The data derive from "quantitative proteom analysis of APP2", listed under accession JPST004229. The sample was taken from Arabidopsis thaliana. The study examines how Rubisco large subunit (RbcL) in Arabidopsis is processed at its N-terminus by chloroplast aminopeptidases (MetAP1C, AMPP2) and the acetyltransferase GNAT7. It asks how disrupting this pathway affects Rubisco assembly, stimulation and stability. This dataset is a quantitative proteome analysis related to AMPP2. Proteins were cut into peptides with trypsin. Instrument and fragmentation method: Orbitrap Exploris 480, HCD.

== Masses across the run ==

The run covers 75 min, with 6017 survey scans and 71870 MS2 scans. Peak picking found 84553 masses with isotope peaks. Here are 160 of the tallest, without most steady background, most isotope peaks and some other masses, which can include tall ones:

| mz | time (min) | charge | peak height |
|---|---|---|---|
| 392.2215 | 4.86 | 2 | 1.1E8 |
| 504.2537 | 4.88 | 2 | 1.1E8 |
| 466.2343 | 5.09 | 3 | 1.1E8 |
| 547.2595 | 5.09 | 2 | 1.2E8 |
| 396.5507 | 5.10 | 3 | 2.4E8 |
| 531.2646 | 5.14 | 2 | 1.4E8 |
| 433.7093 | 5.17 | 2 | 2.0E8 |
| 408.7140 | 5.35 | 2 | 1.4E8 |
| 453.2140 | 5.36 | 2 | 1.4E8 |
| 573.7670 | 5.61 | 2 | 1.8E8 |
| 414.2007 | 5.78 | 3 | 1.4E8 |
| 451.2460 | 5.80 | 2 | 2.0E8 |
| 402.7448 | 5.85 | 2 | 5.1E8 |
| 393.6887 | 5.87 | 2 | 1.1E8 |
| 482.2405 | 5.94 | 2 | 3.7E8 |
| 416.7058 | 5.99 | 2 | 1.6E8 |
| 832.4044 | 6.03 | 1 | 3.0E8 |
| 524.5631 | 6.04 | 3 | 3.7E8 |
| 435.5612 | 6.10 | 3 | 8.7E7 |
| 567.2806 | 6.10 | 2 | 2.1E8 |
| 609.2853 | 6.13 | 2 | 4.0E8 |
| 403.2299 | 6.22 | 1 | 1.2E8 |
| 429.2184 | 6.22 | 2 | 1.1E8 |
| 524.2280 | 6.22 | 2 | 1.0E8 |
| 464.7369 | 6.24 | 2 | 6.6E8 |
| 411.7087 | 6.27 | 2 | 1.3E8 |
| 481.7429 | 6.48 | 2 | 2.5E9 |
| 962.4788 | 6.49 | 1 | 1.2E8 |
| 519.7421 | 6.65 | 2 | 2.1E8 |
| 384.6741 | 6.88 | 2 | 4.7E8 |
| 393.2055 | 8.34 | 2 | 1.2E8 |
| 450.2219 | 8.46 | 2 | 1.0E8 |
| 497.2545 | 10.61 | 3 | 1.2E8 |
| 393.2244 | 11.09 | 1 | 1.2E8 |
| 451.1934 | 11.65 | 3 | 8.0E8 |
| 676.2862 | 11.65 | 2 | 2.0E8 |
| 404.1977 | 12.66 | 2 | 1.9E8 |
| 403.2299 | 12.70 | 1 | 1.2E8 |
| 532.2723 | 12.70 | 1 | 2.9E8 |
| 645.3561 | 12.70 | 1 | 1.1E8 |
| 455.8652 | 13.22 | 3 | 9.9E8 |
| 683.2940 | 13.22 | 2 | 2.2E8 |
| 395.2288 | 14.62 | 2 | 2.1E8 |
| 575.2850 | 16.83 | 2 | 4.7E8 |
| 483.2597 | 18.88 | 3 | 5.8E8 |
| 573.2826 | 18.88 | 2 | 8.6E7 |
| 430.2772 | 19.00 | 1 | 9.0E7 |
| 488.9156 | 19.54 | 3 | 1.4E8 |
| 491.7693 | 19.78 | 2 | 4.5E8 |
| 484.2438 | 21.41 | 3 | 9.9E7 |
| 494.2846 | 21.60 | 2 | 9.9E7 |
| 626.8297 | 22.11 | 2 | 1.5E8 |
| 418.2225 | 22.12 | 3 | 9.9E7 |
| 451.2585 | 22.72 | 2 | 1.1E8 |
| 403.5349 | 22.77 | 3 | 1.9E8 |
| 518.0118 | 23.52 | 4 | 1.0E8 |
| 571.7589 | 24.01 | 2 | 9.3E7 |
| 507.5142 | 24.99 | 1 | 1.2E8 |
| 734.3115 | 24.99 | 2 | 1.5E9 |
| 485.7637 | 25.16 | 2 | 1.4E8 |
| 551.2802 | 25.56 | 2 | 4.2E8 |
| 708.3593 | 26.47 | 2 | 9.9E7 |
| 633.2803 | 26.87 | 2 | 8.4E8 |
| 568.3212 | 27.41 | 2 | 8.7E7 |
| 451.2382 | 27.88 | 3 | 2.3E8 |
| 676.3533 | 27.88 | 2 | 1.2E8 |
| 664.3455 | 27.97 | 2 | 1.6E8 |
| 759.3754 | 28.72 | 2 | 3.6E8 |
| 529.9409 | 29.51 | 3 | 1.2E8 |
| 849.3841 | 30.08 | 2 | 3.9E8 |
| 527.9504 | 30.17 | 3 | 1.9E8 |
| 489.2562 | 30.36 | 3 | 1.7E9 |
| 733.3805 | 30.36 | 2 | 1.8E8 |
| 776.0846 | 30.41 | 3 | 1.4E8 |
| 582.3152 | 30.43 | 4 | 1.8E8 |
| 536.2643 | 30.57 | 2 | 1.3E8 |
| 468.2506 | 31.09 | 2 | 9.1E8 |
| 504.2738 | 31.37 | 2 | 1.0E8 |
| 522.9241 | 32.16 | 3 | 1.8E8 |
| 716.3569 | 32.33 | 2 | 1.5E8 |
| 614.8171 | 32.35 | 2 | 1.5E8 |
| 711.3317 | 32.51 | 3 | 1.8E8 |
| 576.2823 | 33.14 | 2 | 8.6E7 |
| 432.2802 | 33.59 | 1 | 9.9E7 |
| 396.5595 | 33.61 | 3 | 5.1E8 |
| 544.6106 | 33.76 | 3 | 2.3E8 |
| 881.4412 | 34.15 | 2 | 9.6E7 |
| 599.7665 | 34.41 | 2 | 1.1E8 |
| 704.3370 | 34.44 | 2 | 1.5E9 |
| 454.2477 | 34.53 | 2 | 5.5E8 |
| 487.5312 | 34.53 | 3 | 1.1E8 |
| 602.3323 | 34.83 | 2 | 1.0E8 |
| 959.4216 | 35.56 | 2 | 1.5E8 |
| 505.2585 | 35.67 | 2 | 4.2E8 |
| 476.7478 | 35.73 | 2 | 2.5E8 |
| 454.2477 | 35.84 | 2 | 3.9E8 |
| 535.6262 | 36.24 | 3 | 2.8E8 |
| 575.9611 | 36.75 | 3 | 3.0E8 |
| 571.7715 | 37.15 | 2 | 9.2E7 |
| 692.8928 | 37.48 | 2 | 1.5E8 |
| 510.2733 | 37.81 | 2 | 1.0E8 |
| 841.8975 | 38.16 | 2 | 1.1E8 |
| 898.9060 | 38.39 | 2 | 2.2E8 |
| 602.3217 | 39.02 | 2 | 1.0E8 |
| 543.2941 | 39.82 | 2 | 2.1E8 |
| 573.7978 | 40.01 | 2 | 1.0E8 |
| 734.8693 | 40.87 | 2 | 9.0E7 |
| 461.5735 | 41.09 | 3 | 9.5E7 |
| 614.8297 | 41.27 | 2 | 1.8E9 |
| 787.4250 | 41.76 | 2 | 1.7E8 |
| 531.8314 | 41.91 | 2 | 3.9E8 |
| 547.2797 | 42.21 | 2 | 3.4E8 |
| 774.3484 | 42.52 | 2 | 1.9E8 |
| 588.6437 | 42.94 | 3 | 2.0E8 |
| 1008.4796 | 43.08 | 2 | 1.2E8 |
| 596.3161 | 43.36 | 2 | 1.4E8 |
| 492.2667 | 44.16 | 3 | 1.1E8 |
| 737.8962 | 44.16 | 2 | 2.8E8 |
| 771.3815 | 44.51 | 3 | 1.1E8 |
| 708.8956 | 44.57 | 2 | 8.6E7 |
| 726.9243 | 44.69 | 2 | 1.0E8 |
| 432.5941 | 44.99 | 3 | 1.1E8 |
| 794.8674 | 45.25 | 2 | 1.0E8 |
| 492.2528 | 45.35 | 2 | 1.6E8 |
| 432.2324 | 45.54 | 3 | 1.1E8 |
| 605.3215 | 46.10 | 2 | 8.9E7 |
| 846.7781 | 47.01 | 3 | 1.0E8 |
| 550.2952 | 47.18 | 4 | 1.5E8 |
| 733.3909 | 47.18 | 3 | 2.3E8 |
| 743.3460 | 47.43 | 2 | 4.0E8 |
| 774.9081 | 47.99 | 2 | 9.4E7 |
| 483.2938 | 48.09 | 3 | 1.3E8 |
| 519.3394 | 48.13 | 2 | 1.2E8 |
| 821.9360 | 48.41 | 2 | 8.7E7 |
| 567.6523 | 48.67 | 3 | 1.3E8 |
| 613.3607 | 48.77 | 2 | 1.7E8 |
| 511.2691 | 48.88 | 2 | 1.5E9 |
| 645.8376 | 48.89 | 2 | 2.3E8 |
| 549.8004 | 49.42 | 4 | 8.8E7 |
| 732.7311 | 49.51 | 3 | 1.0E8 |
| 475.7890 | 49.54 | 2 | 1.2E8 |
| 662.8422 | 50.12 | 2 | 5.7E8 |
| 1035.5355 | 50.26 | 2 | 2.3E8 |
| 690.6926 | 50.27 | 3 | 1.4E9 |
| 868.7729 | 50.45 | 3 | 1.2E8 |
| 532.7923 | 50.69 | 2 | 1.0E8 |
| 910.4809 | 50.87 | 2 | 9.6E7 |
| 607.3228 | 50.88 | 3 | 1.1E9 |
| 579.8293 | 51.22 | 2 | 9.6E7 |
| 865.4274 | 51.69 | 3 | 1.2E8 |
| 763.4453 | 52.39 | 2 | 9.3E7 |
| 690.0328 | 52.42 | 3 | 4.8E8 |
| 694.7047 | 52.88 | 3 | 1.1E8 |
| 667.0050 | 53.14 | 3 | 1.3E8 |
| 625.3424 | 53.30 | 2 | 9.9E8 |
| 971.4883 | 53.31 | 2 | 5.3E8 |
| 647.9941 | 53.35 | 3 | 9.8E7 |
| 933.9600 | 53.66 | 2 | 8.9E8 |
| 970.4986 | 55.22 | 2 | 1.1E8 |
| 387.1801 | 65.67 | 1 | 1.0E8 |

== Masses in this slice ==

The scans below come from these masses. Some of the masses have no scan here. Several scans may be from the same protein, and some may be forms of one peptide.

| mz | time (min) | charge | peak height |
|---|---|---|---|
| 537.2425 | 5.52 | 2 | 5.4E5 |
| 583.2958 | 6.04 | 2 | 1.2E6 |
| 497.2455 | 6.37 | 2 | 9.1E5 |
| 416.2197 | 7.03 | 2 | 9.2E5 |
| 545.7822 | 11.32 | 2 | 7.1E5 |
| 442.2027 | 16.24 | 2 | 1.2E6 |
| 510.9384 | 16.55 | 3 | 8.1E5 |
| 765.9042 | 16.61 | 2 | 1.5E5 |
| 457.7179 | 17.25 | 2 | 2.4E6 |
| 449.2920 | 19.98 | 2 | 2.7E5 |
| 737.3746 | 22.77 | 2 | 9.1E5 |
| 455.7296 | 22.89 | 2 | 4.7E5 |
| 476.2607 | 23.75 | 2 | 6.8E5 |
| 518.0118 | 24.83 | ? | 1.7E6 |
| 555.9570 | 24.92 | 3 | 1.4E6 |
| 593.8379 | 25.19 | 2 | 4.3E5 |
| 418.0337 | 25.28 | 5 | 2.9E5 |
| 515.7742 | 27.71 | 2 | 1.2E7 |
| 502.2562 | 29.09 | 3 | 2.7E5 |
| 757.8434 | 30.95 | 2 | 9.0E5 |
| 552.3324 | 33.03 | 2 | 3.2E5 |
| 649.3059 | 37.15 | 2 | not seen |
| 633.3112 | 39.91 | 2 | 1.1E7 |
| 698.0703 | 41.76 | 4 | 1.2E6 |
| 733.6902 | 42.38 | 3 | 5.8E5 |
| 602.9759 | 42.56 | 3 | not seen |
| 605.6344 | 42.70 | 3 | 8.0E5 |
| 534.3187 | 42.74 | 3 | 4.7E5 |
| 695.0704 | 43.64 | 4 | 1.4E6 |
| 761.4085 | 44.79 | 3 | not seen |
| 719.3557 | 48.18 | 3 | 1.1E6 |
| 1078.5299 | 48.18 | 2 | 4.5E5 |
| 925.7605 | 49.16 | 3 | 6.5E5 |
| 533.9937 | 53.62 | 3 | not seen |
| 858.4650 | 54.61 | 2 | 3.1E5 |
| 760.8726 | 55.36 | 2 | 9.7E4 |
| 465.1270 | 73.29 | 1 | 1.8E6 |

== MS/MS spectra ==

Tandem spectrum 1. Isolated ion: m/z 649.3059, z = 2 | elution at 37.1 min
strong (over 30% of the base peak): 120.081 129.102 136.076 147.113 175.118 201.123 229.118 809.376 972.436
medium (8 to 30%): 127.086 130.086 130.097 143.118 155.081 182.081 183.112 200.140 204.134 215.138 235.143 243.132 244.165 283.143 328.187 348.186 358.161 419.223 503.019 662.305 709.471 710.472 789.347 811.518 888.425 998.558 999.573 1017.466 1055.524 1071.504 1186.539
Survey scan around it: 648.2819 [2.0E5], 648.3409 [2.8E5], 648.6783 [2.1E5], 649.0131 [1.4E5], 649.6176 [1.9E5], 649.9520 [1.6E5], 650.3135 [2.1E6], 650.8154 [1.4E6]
Call: KAEQW(diox)NVEVY
Estimated confidence: moderate, 70%
Labelled peaks:
| m/z | ion |
|---|---|
| 136.08 | immonium Y |
| 182.08 | y1 |
| 183.11 | b2-NH3 |
| 200.14 | b2 |
| 789.35 | b6 |
| 888.43 | b7 |
| 1017.47 | b8 |

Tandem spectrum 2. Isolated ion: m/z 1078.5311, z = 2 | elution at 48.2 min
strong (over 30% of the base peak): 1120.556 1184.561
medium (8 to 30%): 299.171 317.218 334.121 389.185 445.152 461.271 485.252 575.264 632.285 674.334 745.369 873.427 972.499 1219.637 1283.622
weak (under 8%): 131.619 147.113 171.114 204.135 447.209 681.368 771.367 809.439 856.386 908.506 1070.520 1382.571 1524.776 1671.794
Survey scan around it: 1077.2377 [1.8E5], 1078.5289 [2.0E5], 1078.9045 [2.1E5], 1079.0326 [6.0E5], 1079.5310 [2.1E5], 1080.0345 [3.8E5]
Call: VAQWM(ox)LQVPGATSYM(ox)GSIGK
Estimated confidence: very strong, 99%
Labelled peaks:
| m/z | ion |
|---|---|
| 147.11 | y1 |
| 171.11 | b2 |
| 204.14 | y2 |
| 299.17 | b3 |
| 317.22 | y3 |
| 334.12 | int. WM(ox) |
| 389.19 | int. M(ox)LQ |
| 447.21 | int. WM(ox)L |
| 461.27 | y5 |
| 485.25 | b4 |
| 575.26 | int. QWM(ox)L |
| 632.29 | b5 |
| 681.37 | b6-CH4SO |
| 745.37 | b6 |
| 771.37 | y7 |
| 873.43 | b7 |
| 972.50 | b8 |
| 1120.56 | y12-CH4SO |
| 1184.56 | y12 |
| 1219.64 | y13-CH4SO |
| 1283.62 | y13 |
| 1524.78 | y15 |
| 1671.79 | y16 |

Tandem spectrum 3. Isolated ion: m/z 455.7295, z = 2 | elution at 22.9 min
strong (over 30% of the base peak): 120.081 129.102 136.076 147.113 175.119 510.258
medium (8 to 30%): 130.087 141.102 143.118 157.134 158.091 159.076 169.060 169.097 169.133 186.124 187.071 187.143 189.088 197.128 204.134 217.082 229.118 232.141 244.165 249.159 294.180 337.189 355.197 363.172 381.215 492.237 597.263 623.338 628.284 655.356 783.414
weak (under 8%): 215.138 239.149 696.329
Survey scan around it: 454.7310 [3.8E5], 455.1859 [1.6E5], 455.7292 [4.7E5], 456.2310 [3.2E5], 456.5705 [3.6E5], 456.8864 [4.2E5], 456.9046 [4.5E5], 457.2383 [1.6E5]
Call: EGTIESFK
Estimated confidence: very strong, 99%
Labelled peaks:
| m/z | ion |
|---|---|
| 120.08 | immonium F |
| 129.10 | y1-H2O |
| 130.09 | y1-NH3 |
| 147.11 | y1 |
| 159.08 | a2 |
| 169.06 | b2-H2O |
| 187.07 | b2 |
| 294.18 | y2 |
| 381.22 | y3 |
| 510.26 | y4 |
| 623.34 | y5 |

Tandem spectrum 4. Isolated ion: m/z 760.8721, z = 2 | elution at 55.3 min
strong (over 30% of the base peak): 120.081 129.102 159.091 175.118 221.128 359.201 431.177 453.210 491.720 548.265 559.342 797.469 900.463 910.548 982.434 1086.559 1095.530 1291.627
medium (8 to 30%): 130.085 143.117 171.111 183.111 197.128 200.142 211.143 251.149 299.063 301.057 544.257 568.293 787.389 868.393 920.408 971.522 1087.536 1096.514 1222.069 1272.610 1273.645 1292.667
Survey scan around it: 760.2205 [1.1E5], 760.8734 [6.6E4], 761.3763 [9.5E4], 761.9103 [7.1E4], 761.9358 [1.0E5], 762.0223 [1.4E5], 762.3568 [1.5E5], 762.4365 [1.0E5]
Call: TFWDALDEAISPR
Estimated confidence: very strong, 99%
Labelled peaks:
| m/z | ion |
|---|---|
| 120.08 | immonium F |
| 159.09 | immonium W |
| 175.12 | y1 |
| 221.13 | a2 |
| 359.20 | y3 |
| 787.39 | y7 |
| 900.46 | y8 |
| 971.52 | y9 |
| 1272.61 | y11 |

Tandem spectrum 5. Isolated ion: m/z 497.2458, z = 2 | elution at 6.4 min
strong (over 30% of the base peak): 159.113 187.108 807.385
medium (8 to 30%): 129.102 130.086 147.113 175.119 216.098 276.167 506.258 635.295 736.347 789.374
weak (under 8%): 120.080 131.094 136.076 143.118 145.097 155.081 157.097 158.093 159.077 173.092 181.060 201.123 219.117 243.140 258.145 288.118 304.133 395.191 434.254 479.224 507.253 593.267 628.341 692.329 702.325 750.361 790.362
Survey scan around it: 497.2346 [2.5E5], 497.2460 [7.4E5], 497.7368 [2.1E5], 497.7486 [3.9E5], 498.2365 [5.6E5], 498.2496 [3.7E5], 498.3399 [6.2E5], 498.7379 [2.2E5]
Call: SVATETETR
Estimated confidence: very strong, 99%
Labelled peaks:
| m/z | ion |
|---|---|
| 145.10 | int. AT-CO |
| 155.08 | int. AT-H2O |
| 158.09 | y1-NH3 |
| 159.11 | a2 |
| 173.09 | int. AT |
| 175.12 | y1 |
| 187.11 | b2 |
| 258.15 | b3 |
| 276.17 | y2 |
| 395.19 | y7-H2O++ |
| 506.26 | y4 |
| 635.30 | y5 |
| 736.35 | y6 |
| 789.37 | y7-H2O |
| 790.36 | y7-NH3 |
| 807.39 | y7 |

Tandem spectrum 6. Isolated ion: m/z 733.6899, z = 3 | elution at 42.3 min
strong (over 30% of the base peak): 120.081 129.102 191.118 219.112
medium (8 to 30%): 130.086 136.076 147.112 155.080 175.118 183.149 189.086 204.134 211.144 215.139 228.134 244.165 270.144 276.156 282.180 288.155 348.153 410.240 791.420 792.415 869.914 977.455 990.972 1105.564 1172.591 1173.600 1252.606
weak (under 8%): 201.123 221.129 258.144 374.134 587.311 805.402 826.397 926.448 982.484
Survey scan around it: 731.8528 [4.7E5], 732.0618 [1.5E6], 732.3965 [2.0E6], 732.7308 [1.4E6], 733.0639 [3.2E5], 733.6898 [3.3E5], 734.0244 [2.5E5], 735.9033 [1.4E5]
Call: FAELSGNDIFKGDAASSNVEK
Estimated confidence: very strong, 99%
Labelled peaks:
| m/z | ion |
|---|---|
| 120.08 | immonium F |
| 129.10 | y1-H2O |
| 130.09 | y1-NH3 |
| 147.11 | y1 |
| 191.12 | a2 |
| 201.12 | int. LS |
| 219.11 | b2 |
| 258.14 | y2-H2O |
| 276.16 | y2 |
| 348.15 | b3 |
| 805.40 | y8 |
| 826.40 | y16++ |
| 869.91 | y17++ |
| 926.45 | y18++ |
| 977.46 | y10 |
| 982.48 | y19-NH3++ |
| 990.97 | y19++ |
| 1105.56 | y11 |
| 1252.61 | y12 |

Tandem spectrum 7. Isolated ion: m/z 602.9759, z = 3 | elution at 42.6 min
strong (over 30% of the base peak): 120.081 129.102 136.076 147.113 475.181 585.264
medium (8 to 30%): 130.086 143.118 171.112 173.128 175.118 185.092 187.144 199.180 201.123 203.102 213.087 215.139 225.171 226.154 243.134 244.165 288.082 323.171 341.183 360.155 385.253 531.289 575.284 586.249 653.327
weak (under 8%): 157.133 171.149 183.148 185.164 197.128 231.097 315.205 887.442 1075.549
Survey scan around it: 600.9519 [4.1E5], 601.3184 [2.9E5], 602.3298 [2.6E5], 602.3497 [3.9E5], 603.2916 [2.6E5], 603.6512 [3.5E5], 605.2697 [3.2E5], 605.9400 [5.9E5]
Call: DGDLLHAVVPHSASNFK
Estimated confidence: strong, 90%
Labelled peaks:
| m/z | ion |
|---|---|
| 120.08 | immonium F |
| 129.10 | y1-H2O |
| 130.09 | y1-NH3 |
| 147.11 | y1 |
| 288.08 | b3 |
| 653.33 | y6 |
| 887.44 | y8 |

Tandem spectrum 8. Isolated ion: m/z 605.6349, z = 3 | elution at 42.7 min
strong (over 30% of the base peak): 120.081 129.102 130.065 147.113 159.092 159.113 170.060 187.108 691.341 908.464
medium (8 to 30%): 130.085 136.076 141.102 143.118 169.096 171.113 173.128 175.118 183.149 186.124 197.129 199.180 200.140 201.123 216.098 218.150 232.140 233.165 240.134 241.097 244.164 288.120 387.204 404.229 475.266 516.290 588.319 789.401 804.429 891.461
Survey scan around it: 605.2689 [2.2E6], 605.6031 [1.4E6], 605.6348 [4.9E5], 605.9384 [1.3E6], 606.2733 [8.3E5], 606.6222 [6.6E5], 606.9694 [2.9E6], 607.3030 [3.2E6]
Call: IFENM(ox)QKPAFVFDGR
Estimated confidence: weak, 60%
Labelled peaks:
| m/z | ion |
|---|---|
| 120.08 | immonium F |
| 175.12 | y1 |
| 232.14 | y2 |
| 233.17 | a2 |
| 908.46 | y8 |

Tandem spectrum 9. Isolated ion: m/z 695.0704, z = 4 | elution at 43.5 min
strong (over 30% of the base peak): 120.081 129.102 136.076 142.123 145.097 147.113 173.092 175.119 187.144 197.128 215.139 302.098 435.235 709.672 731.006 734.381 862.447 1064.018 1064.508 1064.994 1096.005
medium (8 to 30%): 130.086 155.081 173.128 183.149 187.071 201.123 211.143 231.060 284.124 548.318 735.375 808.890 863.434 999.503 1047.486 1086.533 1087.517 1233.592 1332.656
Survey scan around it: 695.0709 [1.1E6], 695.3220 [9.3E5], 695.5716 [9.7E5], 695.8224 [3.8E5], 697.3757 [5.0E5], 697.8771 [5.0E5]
Call: ITADDAPGETW(kyn)HM(ox)VFSHQGEIPYR
Estimated confidence: moderate, 80%
Lower-ranked matches: ITADDAPGETW(kyn)H(ox)MVFSHQGEIPYR (very weak, 5%)
These differ only in where the modification sits.
Labelled peaks under the best match:
| m/z | ion |
|---|---|
| 120.08 | immonium F |
| 136.08 | immonium Y |
| 145.10 | int. TA-CO |
| 155.08 | int. PG |
| 173.09 | int. TA |
| 175.12 | y1 |
| 183.15 | int. IP-CO |
| 187.07 | int. AD |
| 187.14 | a2 |
| 197.13 | b2-H2O |
| 211.14 | int. IP |
| 215.14 | b2 |
| 231.06 | int. DD |
| 284.12 | int. DAP |
| 302.10 | int. ADD |
| 435.24 | y3 |
| 548.32 | y4 |
| 731.01 | y18+++ |
| 734.38 | y6 |
| 808.89 | y13++ |
| 862.45 | y7 |
| 999.50 | y8 |
| 1047.49 | y17++ |
| 1086.53 | y9 |
| 1096.01 | y18++ |
| 1233.59 | y10 |
| 1332.66 | y11 |

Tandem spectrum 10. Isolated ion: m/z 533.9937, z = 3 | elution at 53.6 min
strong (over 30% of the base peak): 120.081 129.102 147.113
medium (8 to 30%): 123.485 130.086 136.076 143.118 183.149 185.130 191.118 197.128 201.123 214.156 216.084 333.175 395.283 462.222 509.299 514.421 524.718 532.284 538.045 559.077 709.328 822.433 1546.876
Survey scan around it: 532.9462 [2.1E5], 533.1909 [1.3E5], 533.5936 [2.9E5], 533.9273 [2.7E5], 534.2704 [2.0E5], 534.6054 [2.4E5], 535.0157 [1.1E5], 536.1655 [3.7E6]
Call: unidentified

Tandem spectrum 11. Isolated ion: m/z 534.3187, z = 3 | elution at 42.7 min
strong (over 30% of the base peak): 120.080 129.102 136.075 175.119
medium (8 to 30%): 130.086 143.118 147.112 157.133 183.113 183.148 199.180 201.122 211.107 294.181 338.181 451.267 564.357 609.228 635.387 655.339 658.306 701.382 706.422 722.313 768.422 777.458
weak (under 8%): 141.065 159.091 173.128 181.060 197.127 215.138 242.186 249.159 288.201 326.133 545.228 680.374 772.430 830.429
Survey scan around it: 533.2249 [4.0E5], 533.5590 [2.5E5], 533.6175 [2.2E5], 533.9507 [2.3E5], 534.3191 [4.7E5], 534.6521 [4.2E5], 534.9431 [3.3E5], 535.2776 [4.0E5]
Call: LKPPVTSTAAAIIYR
Estimated confidence: very strong, 99%
Labelled peaks:
| m/z | ion |
|---|---|
| 136.08 | immonium Y |
| 175.12 | y1 |
| 242.19 | b2 |
| 294.18 | int. PPV |
| 338.18 | y2 |
| 451.27 | y3 |
| 564.36 | y4 |
| 635.39 | y5 |
| 706.42 | y6 |
| 777.46 | y7 |

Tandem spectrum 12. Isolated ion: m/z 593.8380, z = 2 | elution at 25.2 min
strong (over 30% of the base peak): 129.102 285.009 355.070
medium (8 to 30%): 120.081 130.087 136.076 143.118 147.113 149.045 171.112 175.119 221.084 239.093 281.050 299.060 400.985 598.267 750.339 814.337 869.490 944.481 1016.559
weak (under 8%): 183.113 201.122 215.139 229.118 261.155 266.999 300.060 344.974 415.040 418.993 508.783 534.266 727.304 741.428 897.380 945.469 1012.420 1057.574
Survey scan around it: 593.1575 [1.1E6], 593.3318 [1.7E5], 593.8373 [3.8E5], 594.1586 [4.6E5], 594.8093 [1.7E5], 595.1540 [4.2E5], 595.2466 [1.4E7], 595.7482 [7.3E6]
Call: GIFQNRPLNK
Estimated confidence: very strong, 99%
Labelled peaks:
| m/z | ion |
|---|---|
| 120.08 | immonium F |
| 129.10 | y1-H2O |
| 130.09 | y1-NH3 |
| 143.12 | a2 |
| 147.11 | y1 |
| 171.11 | b2 |
| 261.16 | y2 |
| 508.78 | y8++ |
| 741.43 | y6 |
| 869.49 | y7 |
| 1016.56 | y8 |

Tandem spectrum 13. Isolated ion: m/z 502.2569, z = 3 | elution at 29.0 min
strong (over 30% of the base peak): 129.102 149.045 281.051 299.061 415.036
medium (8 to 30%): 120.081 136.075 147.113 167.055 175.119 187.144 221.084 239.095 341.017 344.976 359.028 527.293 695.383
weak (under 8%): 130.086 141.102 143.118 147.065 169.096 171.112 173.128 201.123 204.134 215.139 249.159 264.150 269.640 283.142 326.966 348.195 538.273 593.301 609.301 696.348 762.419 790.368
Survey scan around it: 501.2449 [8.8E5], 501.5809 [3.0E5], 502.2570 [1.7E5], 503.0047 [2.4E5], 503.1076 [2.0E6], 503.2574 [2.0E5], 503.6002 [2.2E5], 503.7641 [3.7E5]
Call: KFFLGTDSAPHER
Estimated confidence: strong, 90%
Labelled peaks:
| m/z | ion |
|---|---|
| 120.08 | immonium F |
| 175.12 | y1 |
| 269.64 | y4++ |
| 538.27 | y4 |
| 609.30 | y5 |
| 696.35 | y6 |

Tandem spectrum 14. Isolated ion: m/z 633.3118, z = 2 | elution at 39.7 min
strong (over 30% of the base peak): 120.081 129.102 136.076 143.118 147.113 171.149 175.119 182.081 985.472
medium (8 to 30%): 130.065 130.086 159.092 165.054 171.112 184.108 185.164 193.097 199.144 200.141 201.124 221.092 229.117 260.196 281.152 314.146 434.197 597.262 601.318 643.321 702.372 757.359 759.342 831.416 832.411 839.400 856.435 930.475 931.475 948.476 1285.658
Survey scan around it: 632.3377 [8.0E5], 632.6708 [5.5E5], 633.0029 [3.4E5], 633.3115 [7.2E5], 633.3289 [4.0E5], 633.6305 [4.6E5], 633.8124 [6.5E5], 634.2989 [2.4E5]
Call: KAEQWNVEVY
Estimated confidence: very strong, 99%
Labelled peaks:
| m/z | ion |
|---|---|
| 136.08 | immonium Y |
| 159.09 | immonium W |
| 182.08 | y1 |
| 200.14 | b2 |
| 281.15 | y2 |
| 643.32 | b5 |
| 757.36 | b6 |
| 839.40 | b7-NH3 |
| 856.44 | b7 |
| 985.47 | b8 |

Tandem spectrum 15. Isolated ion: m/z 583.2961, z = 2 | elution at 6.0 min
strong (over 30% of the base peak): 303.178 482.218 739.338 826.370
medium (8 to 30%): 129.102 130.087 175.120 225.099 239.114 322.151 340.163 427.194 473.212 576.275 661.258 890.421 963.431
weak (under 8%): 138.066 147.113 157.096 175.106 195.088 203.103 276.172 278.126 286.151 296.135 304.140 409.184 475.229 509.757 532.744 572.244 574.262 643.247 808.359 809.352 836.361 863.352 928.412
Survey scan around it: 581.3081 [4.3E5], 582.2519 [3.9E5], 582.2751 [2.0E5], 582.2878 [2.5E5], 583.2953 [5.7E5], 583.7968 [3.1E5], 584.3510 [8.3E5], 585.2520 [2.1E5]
Call: FKTDQAQEAK
Estimated confidence: strong, 90%
Labelled peaks:
| m/z | ion |
|---|---|
| 129.10 | y1-H2O |
| 130.09 | y1-NH3 |
| 147.11 | y1 |
| 276.17 | b2 |
| 509.76 | y9++ |
| 890.42 | y8 |

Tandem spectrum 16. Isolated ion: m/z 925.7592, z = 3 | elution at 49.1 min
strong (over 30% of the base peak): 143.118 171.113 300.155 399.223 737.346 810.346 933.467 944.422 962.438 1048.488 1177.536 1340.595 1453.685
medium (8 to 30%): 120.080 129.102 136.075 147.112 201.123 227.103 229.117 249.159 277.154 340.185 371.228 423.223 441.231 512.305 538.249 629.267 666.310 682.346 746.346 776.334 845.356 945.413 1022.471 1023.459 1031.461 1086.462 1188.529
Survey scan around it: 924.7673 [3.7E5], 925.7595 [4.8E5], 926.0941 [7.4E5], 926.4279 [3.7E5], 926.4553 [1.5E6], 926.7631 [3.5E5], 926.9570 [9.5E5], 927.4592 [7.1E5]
Call: AYHEQFSVPEITTSVFEPSNM(ox)M(ox)AK
Estimated confidence: strong, 90%
Labelled peaks:
| m/z | ion |
|---|---|
| 120.08 | immonium F |
| 129.10 | y1-H2O |
| 136.08 | immonium Y |
| 147.11 | y1 |
| 201.12 | y2-NH3 |
| 340.19 | int. PEI |
| 441.23 | int. PEIT |
| 629.27 | b5 |
| 746.35 | y7-CH4SO |
| 776.33 | b6 |
| 810.35 | y7 |
| 845.36 | b7-H2O |
| 944.42 | b8-H2O |
| 945.41 | b8-NH3 |
| 962.44 | b8 |
| 1086.46 | y9 |
| 1188.53 | b10 |
Probable co-eluting peptide: GIEVIYEDPVAGADFEK (2+), giving b2 171.11, b3 300.16, b4 399.22, y3 423.22, b5 512.31, y4 538.25, y6 666.31, y7 737.35, y9 933.47, y10 1048.49, y11 1177.54, y12 1340.60, y13 1453.69

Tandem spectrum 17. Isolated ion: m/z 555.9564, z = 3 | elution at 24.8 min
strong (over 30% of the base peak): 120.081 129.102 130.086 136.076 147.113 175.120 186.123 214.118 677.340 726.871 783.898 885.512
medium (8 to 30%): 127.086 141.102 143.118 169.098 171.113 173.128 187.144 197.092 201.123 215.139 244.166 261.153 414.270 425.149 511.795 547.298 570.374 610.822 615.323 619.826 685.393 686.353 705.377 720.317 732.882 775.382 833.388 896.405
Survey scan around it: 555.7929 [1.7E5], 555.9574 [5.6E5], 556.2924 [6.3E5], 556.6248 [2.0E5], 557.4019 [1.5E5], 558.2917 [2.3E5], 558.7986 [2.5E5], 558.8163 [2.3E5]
Call: VNVDESHSLDRPGLK
Estimated confidence: very strong, 99%
Labelled peaks:
| m/z | ion |
|---|---|
| 129.10 | y1-H2O |
| 130.09 | y1-NH3 |
| 143.12 | int. GL-CO |
| 147.11 | y1 |
| 171.11 | int. GL |
| 173.13 | int. SL-CO |
| 186.12 | a2 |
| 197.09 | b2-NH3 |
| 201.12 | int. SL |
| 214.12 | b2 |
| 414.27 | y4 |
| 511.80 | y9++ |
| 570.37 | y5 |
| 610.82 | y11-H2O++ |
| 619.83 | y11++ |
| 677.34 | y12++ |
| 685.39 | y6 |
| 726.87 | y13++ |
| 775.38 | y14-NH3++ |
| 783.90 | y14++ |
| 885.51 | y8 |

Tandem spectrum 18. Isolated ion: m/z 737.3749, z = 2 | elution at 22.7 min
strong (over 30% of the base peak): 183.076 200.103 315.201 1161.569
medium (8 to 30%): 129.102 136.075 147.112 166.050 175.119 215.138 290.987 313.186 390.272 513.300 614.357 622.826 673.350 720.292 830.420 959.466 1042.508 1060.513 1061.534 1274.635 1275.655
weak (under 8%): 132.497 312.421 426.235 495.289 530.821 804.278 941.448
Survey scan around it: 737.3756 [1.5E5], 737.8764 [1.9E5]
Call: AQITTETDTPTPAK
Estimated confidence: very strong, 99%
Labelled peaks:
| m/z | ion |
|---|---|
| 129.10 | y1-H2O |
| 147.11 | y1 |
| 183.08 | b2-NH3 |
| 200.10 | b2 |
| 215.14 | int. IT |
| 313.19 | b3 |
| 315.20 | y3 |
| 495.29 | y5-H2O |
| 513.30 | y5 |
| 614.36 | y6 |
| 830.42 | y8 |
| 941.45 | y9-H2O |
| 959.47 | y9 |
| 1042.51 | y10-H2O |
| 1060.51 | y10 |
| 1161.57 | y11 |
| 1274.64 | y12 |

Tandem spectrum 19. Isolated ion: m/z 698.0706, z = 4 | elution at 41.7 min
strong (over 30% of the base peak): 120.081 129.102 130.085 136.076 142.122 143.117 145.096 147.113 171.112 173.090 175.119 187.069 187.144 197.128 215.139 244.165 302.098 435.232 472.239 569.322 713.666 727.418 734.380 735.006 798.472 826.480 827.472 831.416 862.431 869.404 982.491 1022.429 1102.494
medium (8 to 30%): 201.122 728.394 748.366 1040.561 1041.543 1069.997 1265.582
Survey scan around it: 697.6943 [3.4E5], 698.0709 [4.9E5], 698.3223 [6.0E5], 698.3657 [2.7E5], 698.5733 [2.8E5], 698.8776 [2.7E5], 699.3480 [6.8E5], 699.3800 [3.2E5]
Call: ITADDAPGETWHM(diox)VFSHQGEIPYR
Estimated confidence: very weak, 20%
Lower-ranked matches: ITADDAPGETW(diox)HMVFSHQGEIPYR (very weak, 5%)
These differ only in where the modification sits.
Labelled peaks under the best match:
| m/z | ion |
|---|---|
| 120.08 | immonium F |
| 136.08 | immonium Y |
| 175.12 | y1 |
| 187.14 | a2 |
| 197.13 | b2-H2O |
| 215.14 | b2 |
| 302.10 | int. ADD |
| 435.23 | y3 |
| 734.38 | y6 |
| 735.01 | y18+++ |
| 748.37 | y12++ |
| 862.43 | y7 |
| 982.49 | y8-NH3 |

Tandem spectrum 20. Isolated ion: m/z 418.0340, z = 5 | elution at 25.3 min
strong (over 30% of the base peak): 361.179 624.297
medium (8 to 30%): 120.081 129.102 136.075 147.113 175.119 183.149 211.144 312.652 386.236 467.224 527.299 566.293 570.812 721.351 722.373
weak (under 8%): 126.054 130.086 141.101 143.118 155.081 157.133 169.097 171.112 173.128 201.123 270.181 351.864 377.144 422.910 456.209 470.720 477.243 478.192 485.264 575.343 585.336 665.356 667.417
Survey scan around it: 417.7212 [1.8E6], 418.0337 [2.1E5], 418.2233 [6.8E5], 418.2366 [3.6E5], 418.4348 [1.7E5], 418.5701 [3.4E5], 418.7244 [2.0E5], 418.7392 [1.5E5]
Call: NLHEALAAPAESSKPKPGIR
Estimated confidence: weak, 60%
Labelled peaks:
| m/z | ion |
|---|---|
| 175.12 | y1 |
| 422.91 | y12+++ |
| 585.34 | y11++ |
| 667.42 | y6 |

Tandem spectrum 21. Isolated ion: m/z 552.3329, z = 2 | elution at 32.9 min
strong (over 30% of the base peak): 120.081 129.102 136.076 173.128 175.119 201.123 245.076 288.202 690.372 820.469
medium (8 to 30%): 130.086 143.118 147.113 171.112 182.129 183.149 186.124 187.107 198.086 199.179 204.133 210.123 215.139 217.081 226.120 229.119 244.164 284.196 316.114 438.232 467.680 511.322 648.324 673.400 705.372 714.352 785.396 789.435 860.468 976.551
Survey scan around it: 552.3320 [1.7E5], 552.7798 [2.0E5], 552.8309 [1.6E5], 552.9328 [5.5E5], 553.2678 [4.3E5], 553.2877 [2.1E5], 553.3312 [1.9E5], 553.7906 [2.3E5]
Call: no confident match

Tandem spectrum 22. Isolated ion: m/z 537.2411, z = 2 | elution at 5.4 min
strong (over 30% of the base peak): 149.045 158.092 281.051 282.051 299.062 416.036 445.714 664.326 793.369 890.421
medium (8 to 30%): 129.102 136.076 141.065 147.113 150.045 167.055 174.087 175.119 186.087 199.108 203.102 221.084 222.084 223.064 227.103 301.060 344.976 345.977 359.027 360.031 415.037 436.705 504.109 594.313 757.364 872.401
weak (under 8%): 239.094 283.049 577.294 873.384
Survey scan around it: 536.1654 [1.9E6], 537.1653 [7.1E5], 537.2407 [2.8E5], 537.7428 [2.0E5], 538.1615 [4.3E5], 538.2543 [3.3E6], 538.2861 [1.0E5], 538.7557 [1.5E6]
Call: NSDYSSATTK
Estimated confidence: strong, 90%
Labelled peaks:
| m/z | ion |
|---|---|
| 129.10 | y1-H2O |
| 136.08 | immonium Y |
| 147.11 | y1 |
| 174.09 | a2 |
| 436.71 | y8++ |
| 577.29 | y6-NH3 |
| 594.31 | y6 |
| 757.36 | y7 |
| 872.40 | y8 |

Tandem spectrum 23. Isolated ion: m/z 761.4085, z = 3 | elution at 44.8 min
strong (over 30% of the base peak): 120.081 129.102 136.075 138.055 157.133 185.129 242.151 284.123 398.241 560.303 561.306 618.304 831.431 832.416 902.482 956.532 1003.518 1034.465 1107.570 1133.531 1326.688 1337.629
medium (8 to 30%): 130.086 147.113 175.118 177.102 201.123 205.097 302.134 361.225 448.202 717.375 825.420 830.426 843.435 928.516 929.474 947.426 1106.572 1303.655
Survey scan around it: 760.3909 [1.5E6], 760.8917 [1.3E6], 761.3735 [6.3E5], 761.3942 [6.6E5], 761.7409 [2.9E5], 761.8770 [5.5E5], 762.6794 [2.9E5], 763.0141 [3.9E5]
Call: RPVIEM(ox)TIPSTLDNTISPPGK
Estimated confidence: weak, 60%
Labelled peaks:
| m/z | ion |
|---|---|
| 129.10 | y1-H2O |
| 130.09 | y1-NH3 |
| 147.11 | y1 |
| 398.24 | y4 |
| 825.42 | b7-H2O |
| 843.44 | b7 |
| 956.53 | b8 |
| 1326.69 | y13 |
Probable co-eluting peptide: AIGFVSDDVGLDADK (2+), giving b2 185.13, b3 242.15, y4 448.20, y7 717.38, y10 1034.47, y11 1133.53, y13 1337.63

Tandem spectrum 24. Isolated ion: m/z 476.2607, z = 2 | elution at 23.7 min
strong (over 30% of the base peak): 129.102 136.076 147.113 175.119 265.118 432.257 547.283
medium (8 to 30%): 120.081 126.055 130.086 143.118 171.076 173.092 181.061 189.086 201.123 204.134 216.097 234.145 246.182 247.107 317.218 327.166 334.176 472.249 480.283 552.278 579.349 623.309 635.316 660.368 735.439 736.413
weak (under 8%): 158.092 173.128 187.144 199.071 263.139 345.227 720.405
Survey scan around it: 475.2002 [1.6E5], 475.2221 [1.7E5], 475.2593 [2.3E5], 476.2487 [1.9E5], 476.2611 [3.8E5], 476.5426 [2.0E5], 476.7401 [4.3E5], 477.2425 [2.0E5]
Call: ESGVVYAVK
Estimated confidence: very strong, 99%
Labelled peaks:
| m/z | ion |
|---|---|
| 129.10 | y1-H2O |
| 130.09 | y1-NH3 |
| 136.08 | immonium Y |
| 147.11 | y1 |
| 189.09 | a2 |
| 199.07 | b2-H2O |
| 246.18 | y2 |
| 317.22 | y3 |
| 334.18 | int. VYA |
| 480.28 | y4 |
| 579.35 | y5 |
| 735.44 | y7 |

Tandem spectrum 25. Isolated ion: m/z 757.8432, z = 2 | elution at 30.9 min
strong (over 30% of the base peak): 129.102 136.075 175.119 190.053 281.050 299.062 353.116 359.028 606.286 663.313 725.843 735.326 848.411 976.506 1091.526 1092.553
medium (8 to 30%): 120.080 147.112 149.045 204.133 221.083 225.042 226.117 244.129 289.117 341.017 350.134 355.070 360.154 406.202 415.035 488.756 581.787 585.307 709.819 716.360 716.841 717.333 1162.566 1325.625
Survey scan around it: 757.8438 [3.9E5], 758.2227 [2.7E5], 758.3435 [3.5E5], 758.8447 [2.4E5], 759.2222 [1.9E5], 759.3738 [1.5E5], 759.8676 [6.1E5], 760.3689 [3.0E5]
Call: (ac)-M(ox)YADKLEAESGSR
Estimated confidence: very strong, 99%
Labelled peaks:
| m/z | ion |
|---|---|
| 136.08 | immonium Y |
| 175.12 | y1 |
| 190.05 | b1 |
| 244.13 | int. DK |
| 289.12 | b2-CH4SO |
| 350.13 | int. YAD |
| 353.12 | b2 |
| 360.15 | b3-CH4SO |
| 406.20 | y4 |
| 488.76 | y9++ |
| 581.79 | y11++ |
| 606.29 | y6 |
| 663.31 | y12++ |
| 716.36 | b6-CH4SO |
| 725.84 | precursor-CH4SO++ |
| 735.33 | y7 |
| 848.41 | y8 |
| 976.51 | y9 |
| 1091.53 | y10 |
| 1162.57 | y11 |
| 1325.63 | y12 |

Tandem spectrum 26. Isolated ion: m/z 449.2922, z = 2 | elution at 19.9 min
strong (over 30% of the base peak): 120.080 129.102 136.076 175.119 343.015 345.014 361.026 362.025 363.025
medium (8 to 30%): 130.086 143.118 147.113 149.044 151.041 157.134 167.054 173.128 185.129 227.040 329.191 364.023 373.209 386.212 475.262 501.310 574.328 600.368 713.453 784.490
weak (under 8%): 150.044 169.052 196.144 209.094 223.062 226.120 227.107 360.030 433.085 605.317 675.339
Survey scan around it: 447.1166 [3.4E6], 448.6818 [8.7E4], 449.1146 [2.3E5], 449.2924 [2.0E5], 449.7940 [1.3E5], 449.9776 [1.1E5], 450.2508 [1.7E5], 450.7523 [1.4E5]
Call: IALVKPEK
Estimated confidence: very strong, 99%
Labelled peaks:
| m/z | ion |
|---|---|
| 129.10 | y1-H2O |
| 130.09 | y1-NH3 |
| 147.11 | y1 |
| 157.13 | a2 |
| 185.13 | b2 |
| 373.21 | y3 |
| 501.31 | y4 |
| 600.37 | y5 |
| 713.45 | y6 |
| 784.49 | y7 |

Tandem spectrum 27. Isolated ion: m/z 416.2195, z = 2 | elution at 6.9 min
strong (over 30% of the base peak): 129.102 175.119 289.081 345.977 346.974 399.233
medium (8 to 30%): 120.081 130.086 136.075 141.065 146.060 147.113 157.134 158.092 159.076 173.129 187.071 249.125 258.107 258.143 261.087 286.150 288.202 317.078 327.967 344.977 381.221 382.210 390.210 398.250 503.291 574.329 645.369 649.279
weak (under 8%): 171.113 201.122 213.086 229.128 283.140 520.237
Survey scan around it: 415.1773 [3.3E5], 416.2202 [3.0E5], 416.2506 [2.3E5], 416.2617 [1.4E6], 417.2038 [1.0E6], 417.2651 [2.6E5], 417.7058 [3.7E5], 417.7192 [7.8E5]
Call: ADAALTNR
Estimated confidence: very strong, 98%
Labelled peaks:
| m/z | ion |
|---|---|
| 158.09 | y1-NH3 |
| 159.08 | a2 |
| 175.12 | y1 |
| 187.07 | b2 |
| 258.11 | b3 |
| 390.21 | y3 |
| 503.29 | y4 |
| 574.33 | y5 |
| 645.37 | y6 |

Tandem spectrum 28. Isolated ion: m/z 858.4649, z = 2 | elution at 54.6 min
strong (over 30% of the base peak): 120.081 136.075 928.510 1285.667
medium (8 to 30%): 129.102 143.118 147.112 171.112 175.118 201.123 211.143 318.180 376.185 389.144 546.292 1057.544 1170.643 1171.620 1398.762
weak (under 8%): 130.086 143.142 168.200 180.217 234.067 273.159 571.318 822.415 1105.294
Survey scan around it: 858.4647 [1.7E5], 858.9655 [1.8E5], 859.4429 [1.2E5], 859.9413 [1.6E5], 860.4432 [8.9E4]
Call: AVFLDLEPTVIDEVR
Estimated confidence: very strong, 99%
Labelled peaks:
| m/z | ion |
|---|---|
| 120.08 | immonium F |
| 143.12 | a2 |
| 171.11 | b2 |
| 175.12 | y1 |
| 201.12 | int. TV |
| 318.18 | b3 |
| 376.19 | int. FLD |
| 546.29 | b5 |
| 928.51 | y8 |
| 1057.54 | y9 |
| 1170.64 | y10 |
| 1285.67 | y11 |
| 1398.76 | y12 |

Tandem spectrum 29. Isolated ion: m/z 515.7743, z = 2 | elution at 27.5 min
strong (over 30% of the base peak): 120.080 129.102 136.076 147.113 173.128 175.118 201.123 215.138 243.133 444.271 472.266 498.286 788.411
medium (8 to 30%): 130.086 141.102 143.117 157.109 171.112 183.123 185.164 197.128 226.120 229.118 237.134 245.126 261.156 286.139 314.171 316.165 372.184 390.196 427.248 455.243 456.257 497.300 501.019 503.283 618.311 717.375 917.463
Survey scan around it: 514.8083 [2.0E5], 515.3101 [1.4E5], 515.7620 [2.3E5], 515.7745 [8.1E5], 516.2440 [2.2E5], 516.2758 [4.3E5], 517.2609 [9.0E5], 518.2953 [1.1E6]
Call: IEAVDLENK
Estimated confidence: very strong, 99%
Labelled peaks:
| m/z | ion |
|---|---|
| 129.10 | y1-H2O |
| 130.09 | y1-NH3 |
| 147.11 | y1 |
| 215.14 | a2 |
| 243.13 | b2 |
| 261.16 | y2 |
| 286.14 | int. AVD |
| 314.17 | b3 |
| 372.18 | y3-H2O |
| 390.20 | y3 |
| 503.28 | y4 |
| 618.31 | y5 |
| 717.38 | y6 |
| 788.41 | y7 |
| 917.46 | y8 |

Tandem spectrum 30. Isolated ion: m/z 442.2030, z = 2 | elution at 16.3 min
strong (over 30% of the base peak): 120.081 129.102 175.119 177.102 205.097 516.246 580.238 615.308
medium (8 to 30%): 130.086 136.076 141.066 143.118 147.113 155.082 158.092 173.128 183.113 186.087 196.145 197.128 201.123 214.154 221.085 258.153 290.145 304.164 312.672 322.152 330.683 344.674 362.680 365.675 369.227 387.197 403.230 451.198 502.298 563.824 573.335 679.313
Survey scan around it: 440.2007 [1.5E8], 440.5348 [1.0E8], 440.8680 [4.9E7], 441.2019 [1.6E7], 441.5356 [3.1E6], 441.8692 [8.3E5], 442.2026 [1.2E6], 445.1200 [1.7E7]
Call: GFVEEM(ox)R
Estimated confidence: very strong, 99%
Labelled peaks:
| m/z | ion |
|---|---|
| 120.08 | immonium F |
| 158.09 | y1-NH3 |
| 175.12 | y1 |
| 177.10 | a2 |
| 205.10 | b2 |
| 258.15 | y2-CH4SO |
| 304.16 | b3 |
| 322.15 | y2 |
| 387.20 | y3-CH4SO |
| 451.20 | y3 |
| 580.24 | y4 |
| 615.31 | y5-CH4SO |
| 679.31 | y5 |

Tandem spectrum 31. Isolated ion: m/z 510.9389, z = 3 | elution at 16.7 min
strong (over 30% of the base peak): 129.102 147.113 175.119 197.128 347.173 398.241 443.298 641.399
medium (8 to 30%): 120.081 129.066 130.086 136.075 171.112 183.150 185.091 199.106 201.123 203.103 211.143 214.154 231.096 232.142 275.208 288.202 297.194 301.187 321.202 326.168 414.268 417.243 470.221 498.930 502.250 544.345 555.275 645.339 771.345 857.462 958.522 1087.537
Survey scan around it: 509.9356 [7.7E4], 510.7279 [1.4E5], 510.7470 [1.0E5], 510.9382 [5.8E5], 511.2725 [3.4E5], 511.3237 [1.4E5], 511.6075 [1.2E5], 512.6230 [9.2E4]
Call: QITTETDTPTPAKK
Estimated confidence: very strong, 99%
Labelled peaks:
| m/z | ion |
|---|---|
| 129.10 | y1-H2O |
| 130.09 | y1-NH3 |
| 147.11 | y1 |
| 214.15 | a2 |
| 275.21 | y2 |
| 297.19 | int. PAK |
| 321.20 | y6++ |
| 326.17 | b3-NH3 |
| 398.24 | int. TPAK |
| 443.30 | y4 |
| 544.35 | y5 |
| 555.28 | b5-H2O |
| 641.40 | y6 |
| 645.34 | y12++ |
| 771.35 | b7-H2O |
| 958.52 | y9 |

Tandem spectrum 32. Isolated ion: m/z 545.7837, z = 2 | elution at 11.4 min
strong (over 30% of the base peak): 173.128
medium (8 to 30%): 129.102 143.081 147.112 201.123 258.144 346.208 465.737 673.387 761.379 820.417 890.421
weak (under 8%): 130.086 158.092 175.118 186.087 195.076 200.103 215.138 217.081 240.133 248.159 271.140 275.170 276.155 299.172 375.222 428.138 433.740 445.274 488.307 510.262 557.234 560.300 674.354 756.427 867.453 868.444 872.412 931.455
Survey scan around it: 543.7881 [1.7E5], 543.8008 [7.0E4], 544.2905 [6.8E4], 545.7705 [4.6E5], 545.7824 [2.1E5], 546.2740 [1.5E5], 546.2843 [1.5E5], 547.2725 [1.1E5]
Call: AAQM(ox)GQIVEK
Estimated confidence: very strong, 99%
Labelled peaks:
| m/z | ion |
|---|---|
| 129.10 | y1-H2O |
| 130.09 | y1-NH3 |
| 143.08 | b2 |
| 147.11 | y1 |
| 258.14 | y2-H2O |
| 271.14 | b3 |
| 276.16 | y2 |
| 299.17 | int. GQI |
| 375.22 | y3 |
| 465.74 | y8-H2O++ |
| 488.31 | y4 |
| 510.26 | y9++ |
| 673.39 | y6 |
| 756.43 | y7-CH4SO |
| 820.42 | y7 |
| 931.46 | y8-NH3 |

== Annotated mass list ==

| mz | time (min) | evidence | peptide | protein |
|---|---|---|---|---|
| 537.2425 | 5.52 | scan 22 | NSDYSSATTK | Pyridine nucleotide-disulfide oxidoreductase domain-containing protein 2 (A0A7G2FJC2) |
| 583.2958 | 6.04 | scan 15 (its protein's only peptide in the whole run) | FKTDQAQEAK | SRP9 (rests on one peptide) |
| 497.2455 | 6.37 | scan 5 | SVATETETR | hypothetical protein (A0A384KNS6) |
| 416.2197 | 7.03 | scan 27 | ADAALTNR | MBS2 |
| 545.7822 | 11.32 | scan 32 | AAQM(ox)GQIVEK | PDCD5 |
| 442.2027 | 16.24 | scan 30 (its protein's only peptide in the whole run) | GFVEEM(ox)R | HO1 (or a close relative) (rests on one peptide) |
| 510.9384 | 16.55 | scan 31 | QITTETDTPTPAKK | LFNR2 |
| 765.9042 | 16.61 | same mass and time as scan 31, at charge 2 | QITTETDTPTPAKK | LFNR2 |
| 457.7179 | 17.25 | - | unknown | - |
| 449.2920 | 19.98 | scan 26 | IALVKPEK | PDCD5 |
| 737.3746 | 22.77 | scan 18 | AQITTETDTPTPAK | LFNR2 |
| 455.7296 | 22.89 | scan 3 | EGTIESFK | T3M22.5 |
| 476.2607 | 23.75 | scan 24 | ESGVVYAVK | PYR4 |
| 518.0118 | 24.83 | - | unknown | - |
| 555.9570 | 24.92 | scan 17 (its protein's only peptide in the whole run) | VNVDESHSLDRPGLK | At4g01130 (rests on one peptide) |
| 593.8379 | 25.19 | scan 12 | GIFQNRPLNK | FAP3 |
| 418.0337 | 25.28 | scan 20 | NLHEALAAPAESSKPKPGIR (uncertain) | MBS2, if the peptide is right |
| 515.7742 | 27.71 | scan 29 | IEAVDLENK | MLP423 |
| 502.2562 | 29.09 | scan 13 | KFFLGTDSAPHER | PYR4 |
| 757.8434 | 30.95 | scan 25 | (ac)-M(ox)YADKLEAESGSR | hypothetical protein (A0A384KNS6) |
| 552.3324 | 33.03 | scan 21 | unknown | - |
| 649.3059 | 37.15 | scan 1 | KAEQW(diox)NVEVY (uncertain) | LFNR2, if the peptide is right |
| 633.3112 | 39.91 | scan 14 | KAEQWNVEVY | LFNR2 |
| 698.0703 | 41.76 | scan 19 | ITADDAPGETWHM(diox)VFSHQGEIPYR (only a guess) | LFNR2, if the peptide is right |
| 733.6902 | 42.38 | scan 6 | FAELSGNDIFKGDAASSNVEK | N-lysine methyltransferase (F4IA48) |
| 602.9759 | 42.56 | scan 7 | DGDLLHAVVPHSASNFK | PYR4 |
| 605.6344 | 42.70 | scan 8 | IFENM(ox)QKPAFVFDGR (uncertain) | UGD3, if the peptide is right |
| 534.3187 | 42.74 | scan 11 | LKPPVTSTAAAIIYR | PYR4 |
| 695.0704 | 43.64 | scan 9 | ITADDAPGETW(kyn)HM(ox)VFSHQGEIPYR (site uncertain) | LFNR2 |
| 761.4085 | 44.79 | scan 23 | RPVIEM(ox)TIPSTLDNTISPPGK (uncertain) | Pyridine nucleotide-disulfide oxidoreductase domain-containing protein 2 (A0A7G2FJC2), if the peptide is right |
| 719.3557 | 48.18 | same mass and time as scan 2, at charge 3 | VAQWM(ox)LQVPGATSYM(ox)GSIGK | ADK1 |
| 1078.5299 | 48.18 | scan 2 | VAQWM(ox)LQVPGATSYM(ox)GSIGK | ADK1 |
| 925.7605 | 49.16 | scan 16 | AYHEQFSVPEITTSVFEPSNM(ox)M(ox)AK | TUBA1 |
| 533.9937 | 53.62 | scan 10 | unknown | - |
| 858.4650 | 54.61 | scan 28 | AVFLDLEPTVIDEVR | TUBA1 |
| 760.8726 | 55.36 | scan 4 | TFWDALDEAISPR | FAP3 |
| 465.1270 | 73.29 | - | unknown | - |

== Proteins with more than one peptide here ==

- Scans 4 and 12: 2 peptides of Fatty-acid-binding protein 3, chloroplastic (FAP3, Q9C8L2). These scans cover residues 182-194 and 211-220 of its 287 residues.
- Scans 5 and 25: 2 peptides of hypothetical protein (AXX17_At3g07080, A0A384KNS6). These scans cover residues 1-13 and 122-130 of its 203 residues.
- Scans 7, 11, 13 and 24: 4 peptides of Dihydroorotase, mitochondrial (PYR4, O04904). These scans cover residues 49-65, 73-87, 122-130 and 274-286 of its 377 residues.
- Scans 9, 14, 18 and 31: 4 peptides of Ferredoxin--NADP reductase, leaf isozyme 2, chloroplastic (LFNR2, Q8W493). These scans cover residues 56-70, 103-126 and 360-369 of its 369 residues. Scans 1 and 19 may belong here too.
- Scans 16 and 28: 2 peptides of Tubulin alpha-1 chain (TUBA1, P11139). These scans cover residues 65-79 and 281-304 of its 450 residues.
- Scans 26 and 32: 2 peptides of Double-stranded DNA-binding family protein (PDCD5, F4I354). These scans cover residues 55-62 and 73-82 of its 138 residues.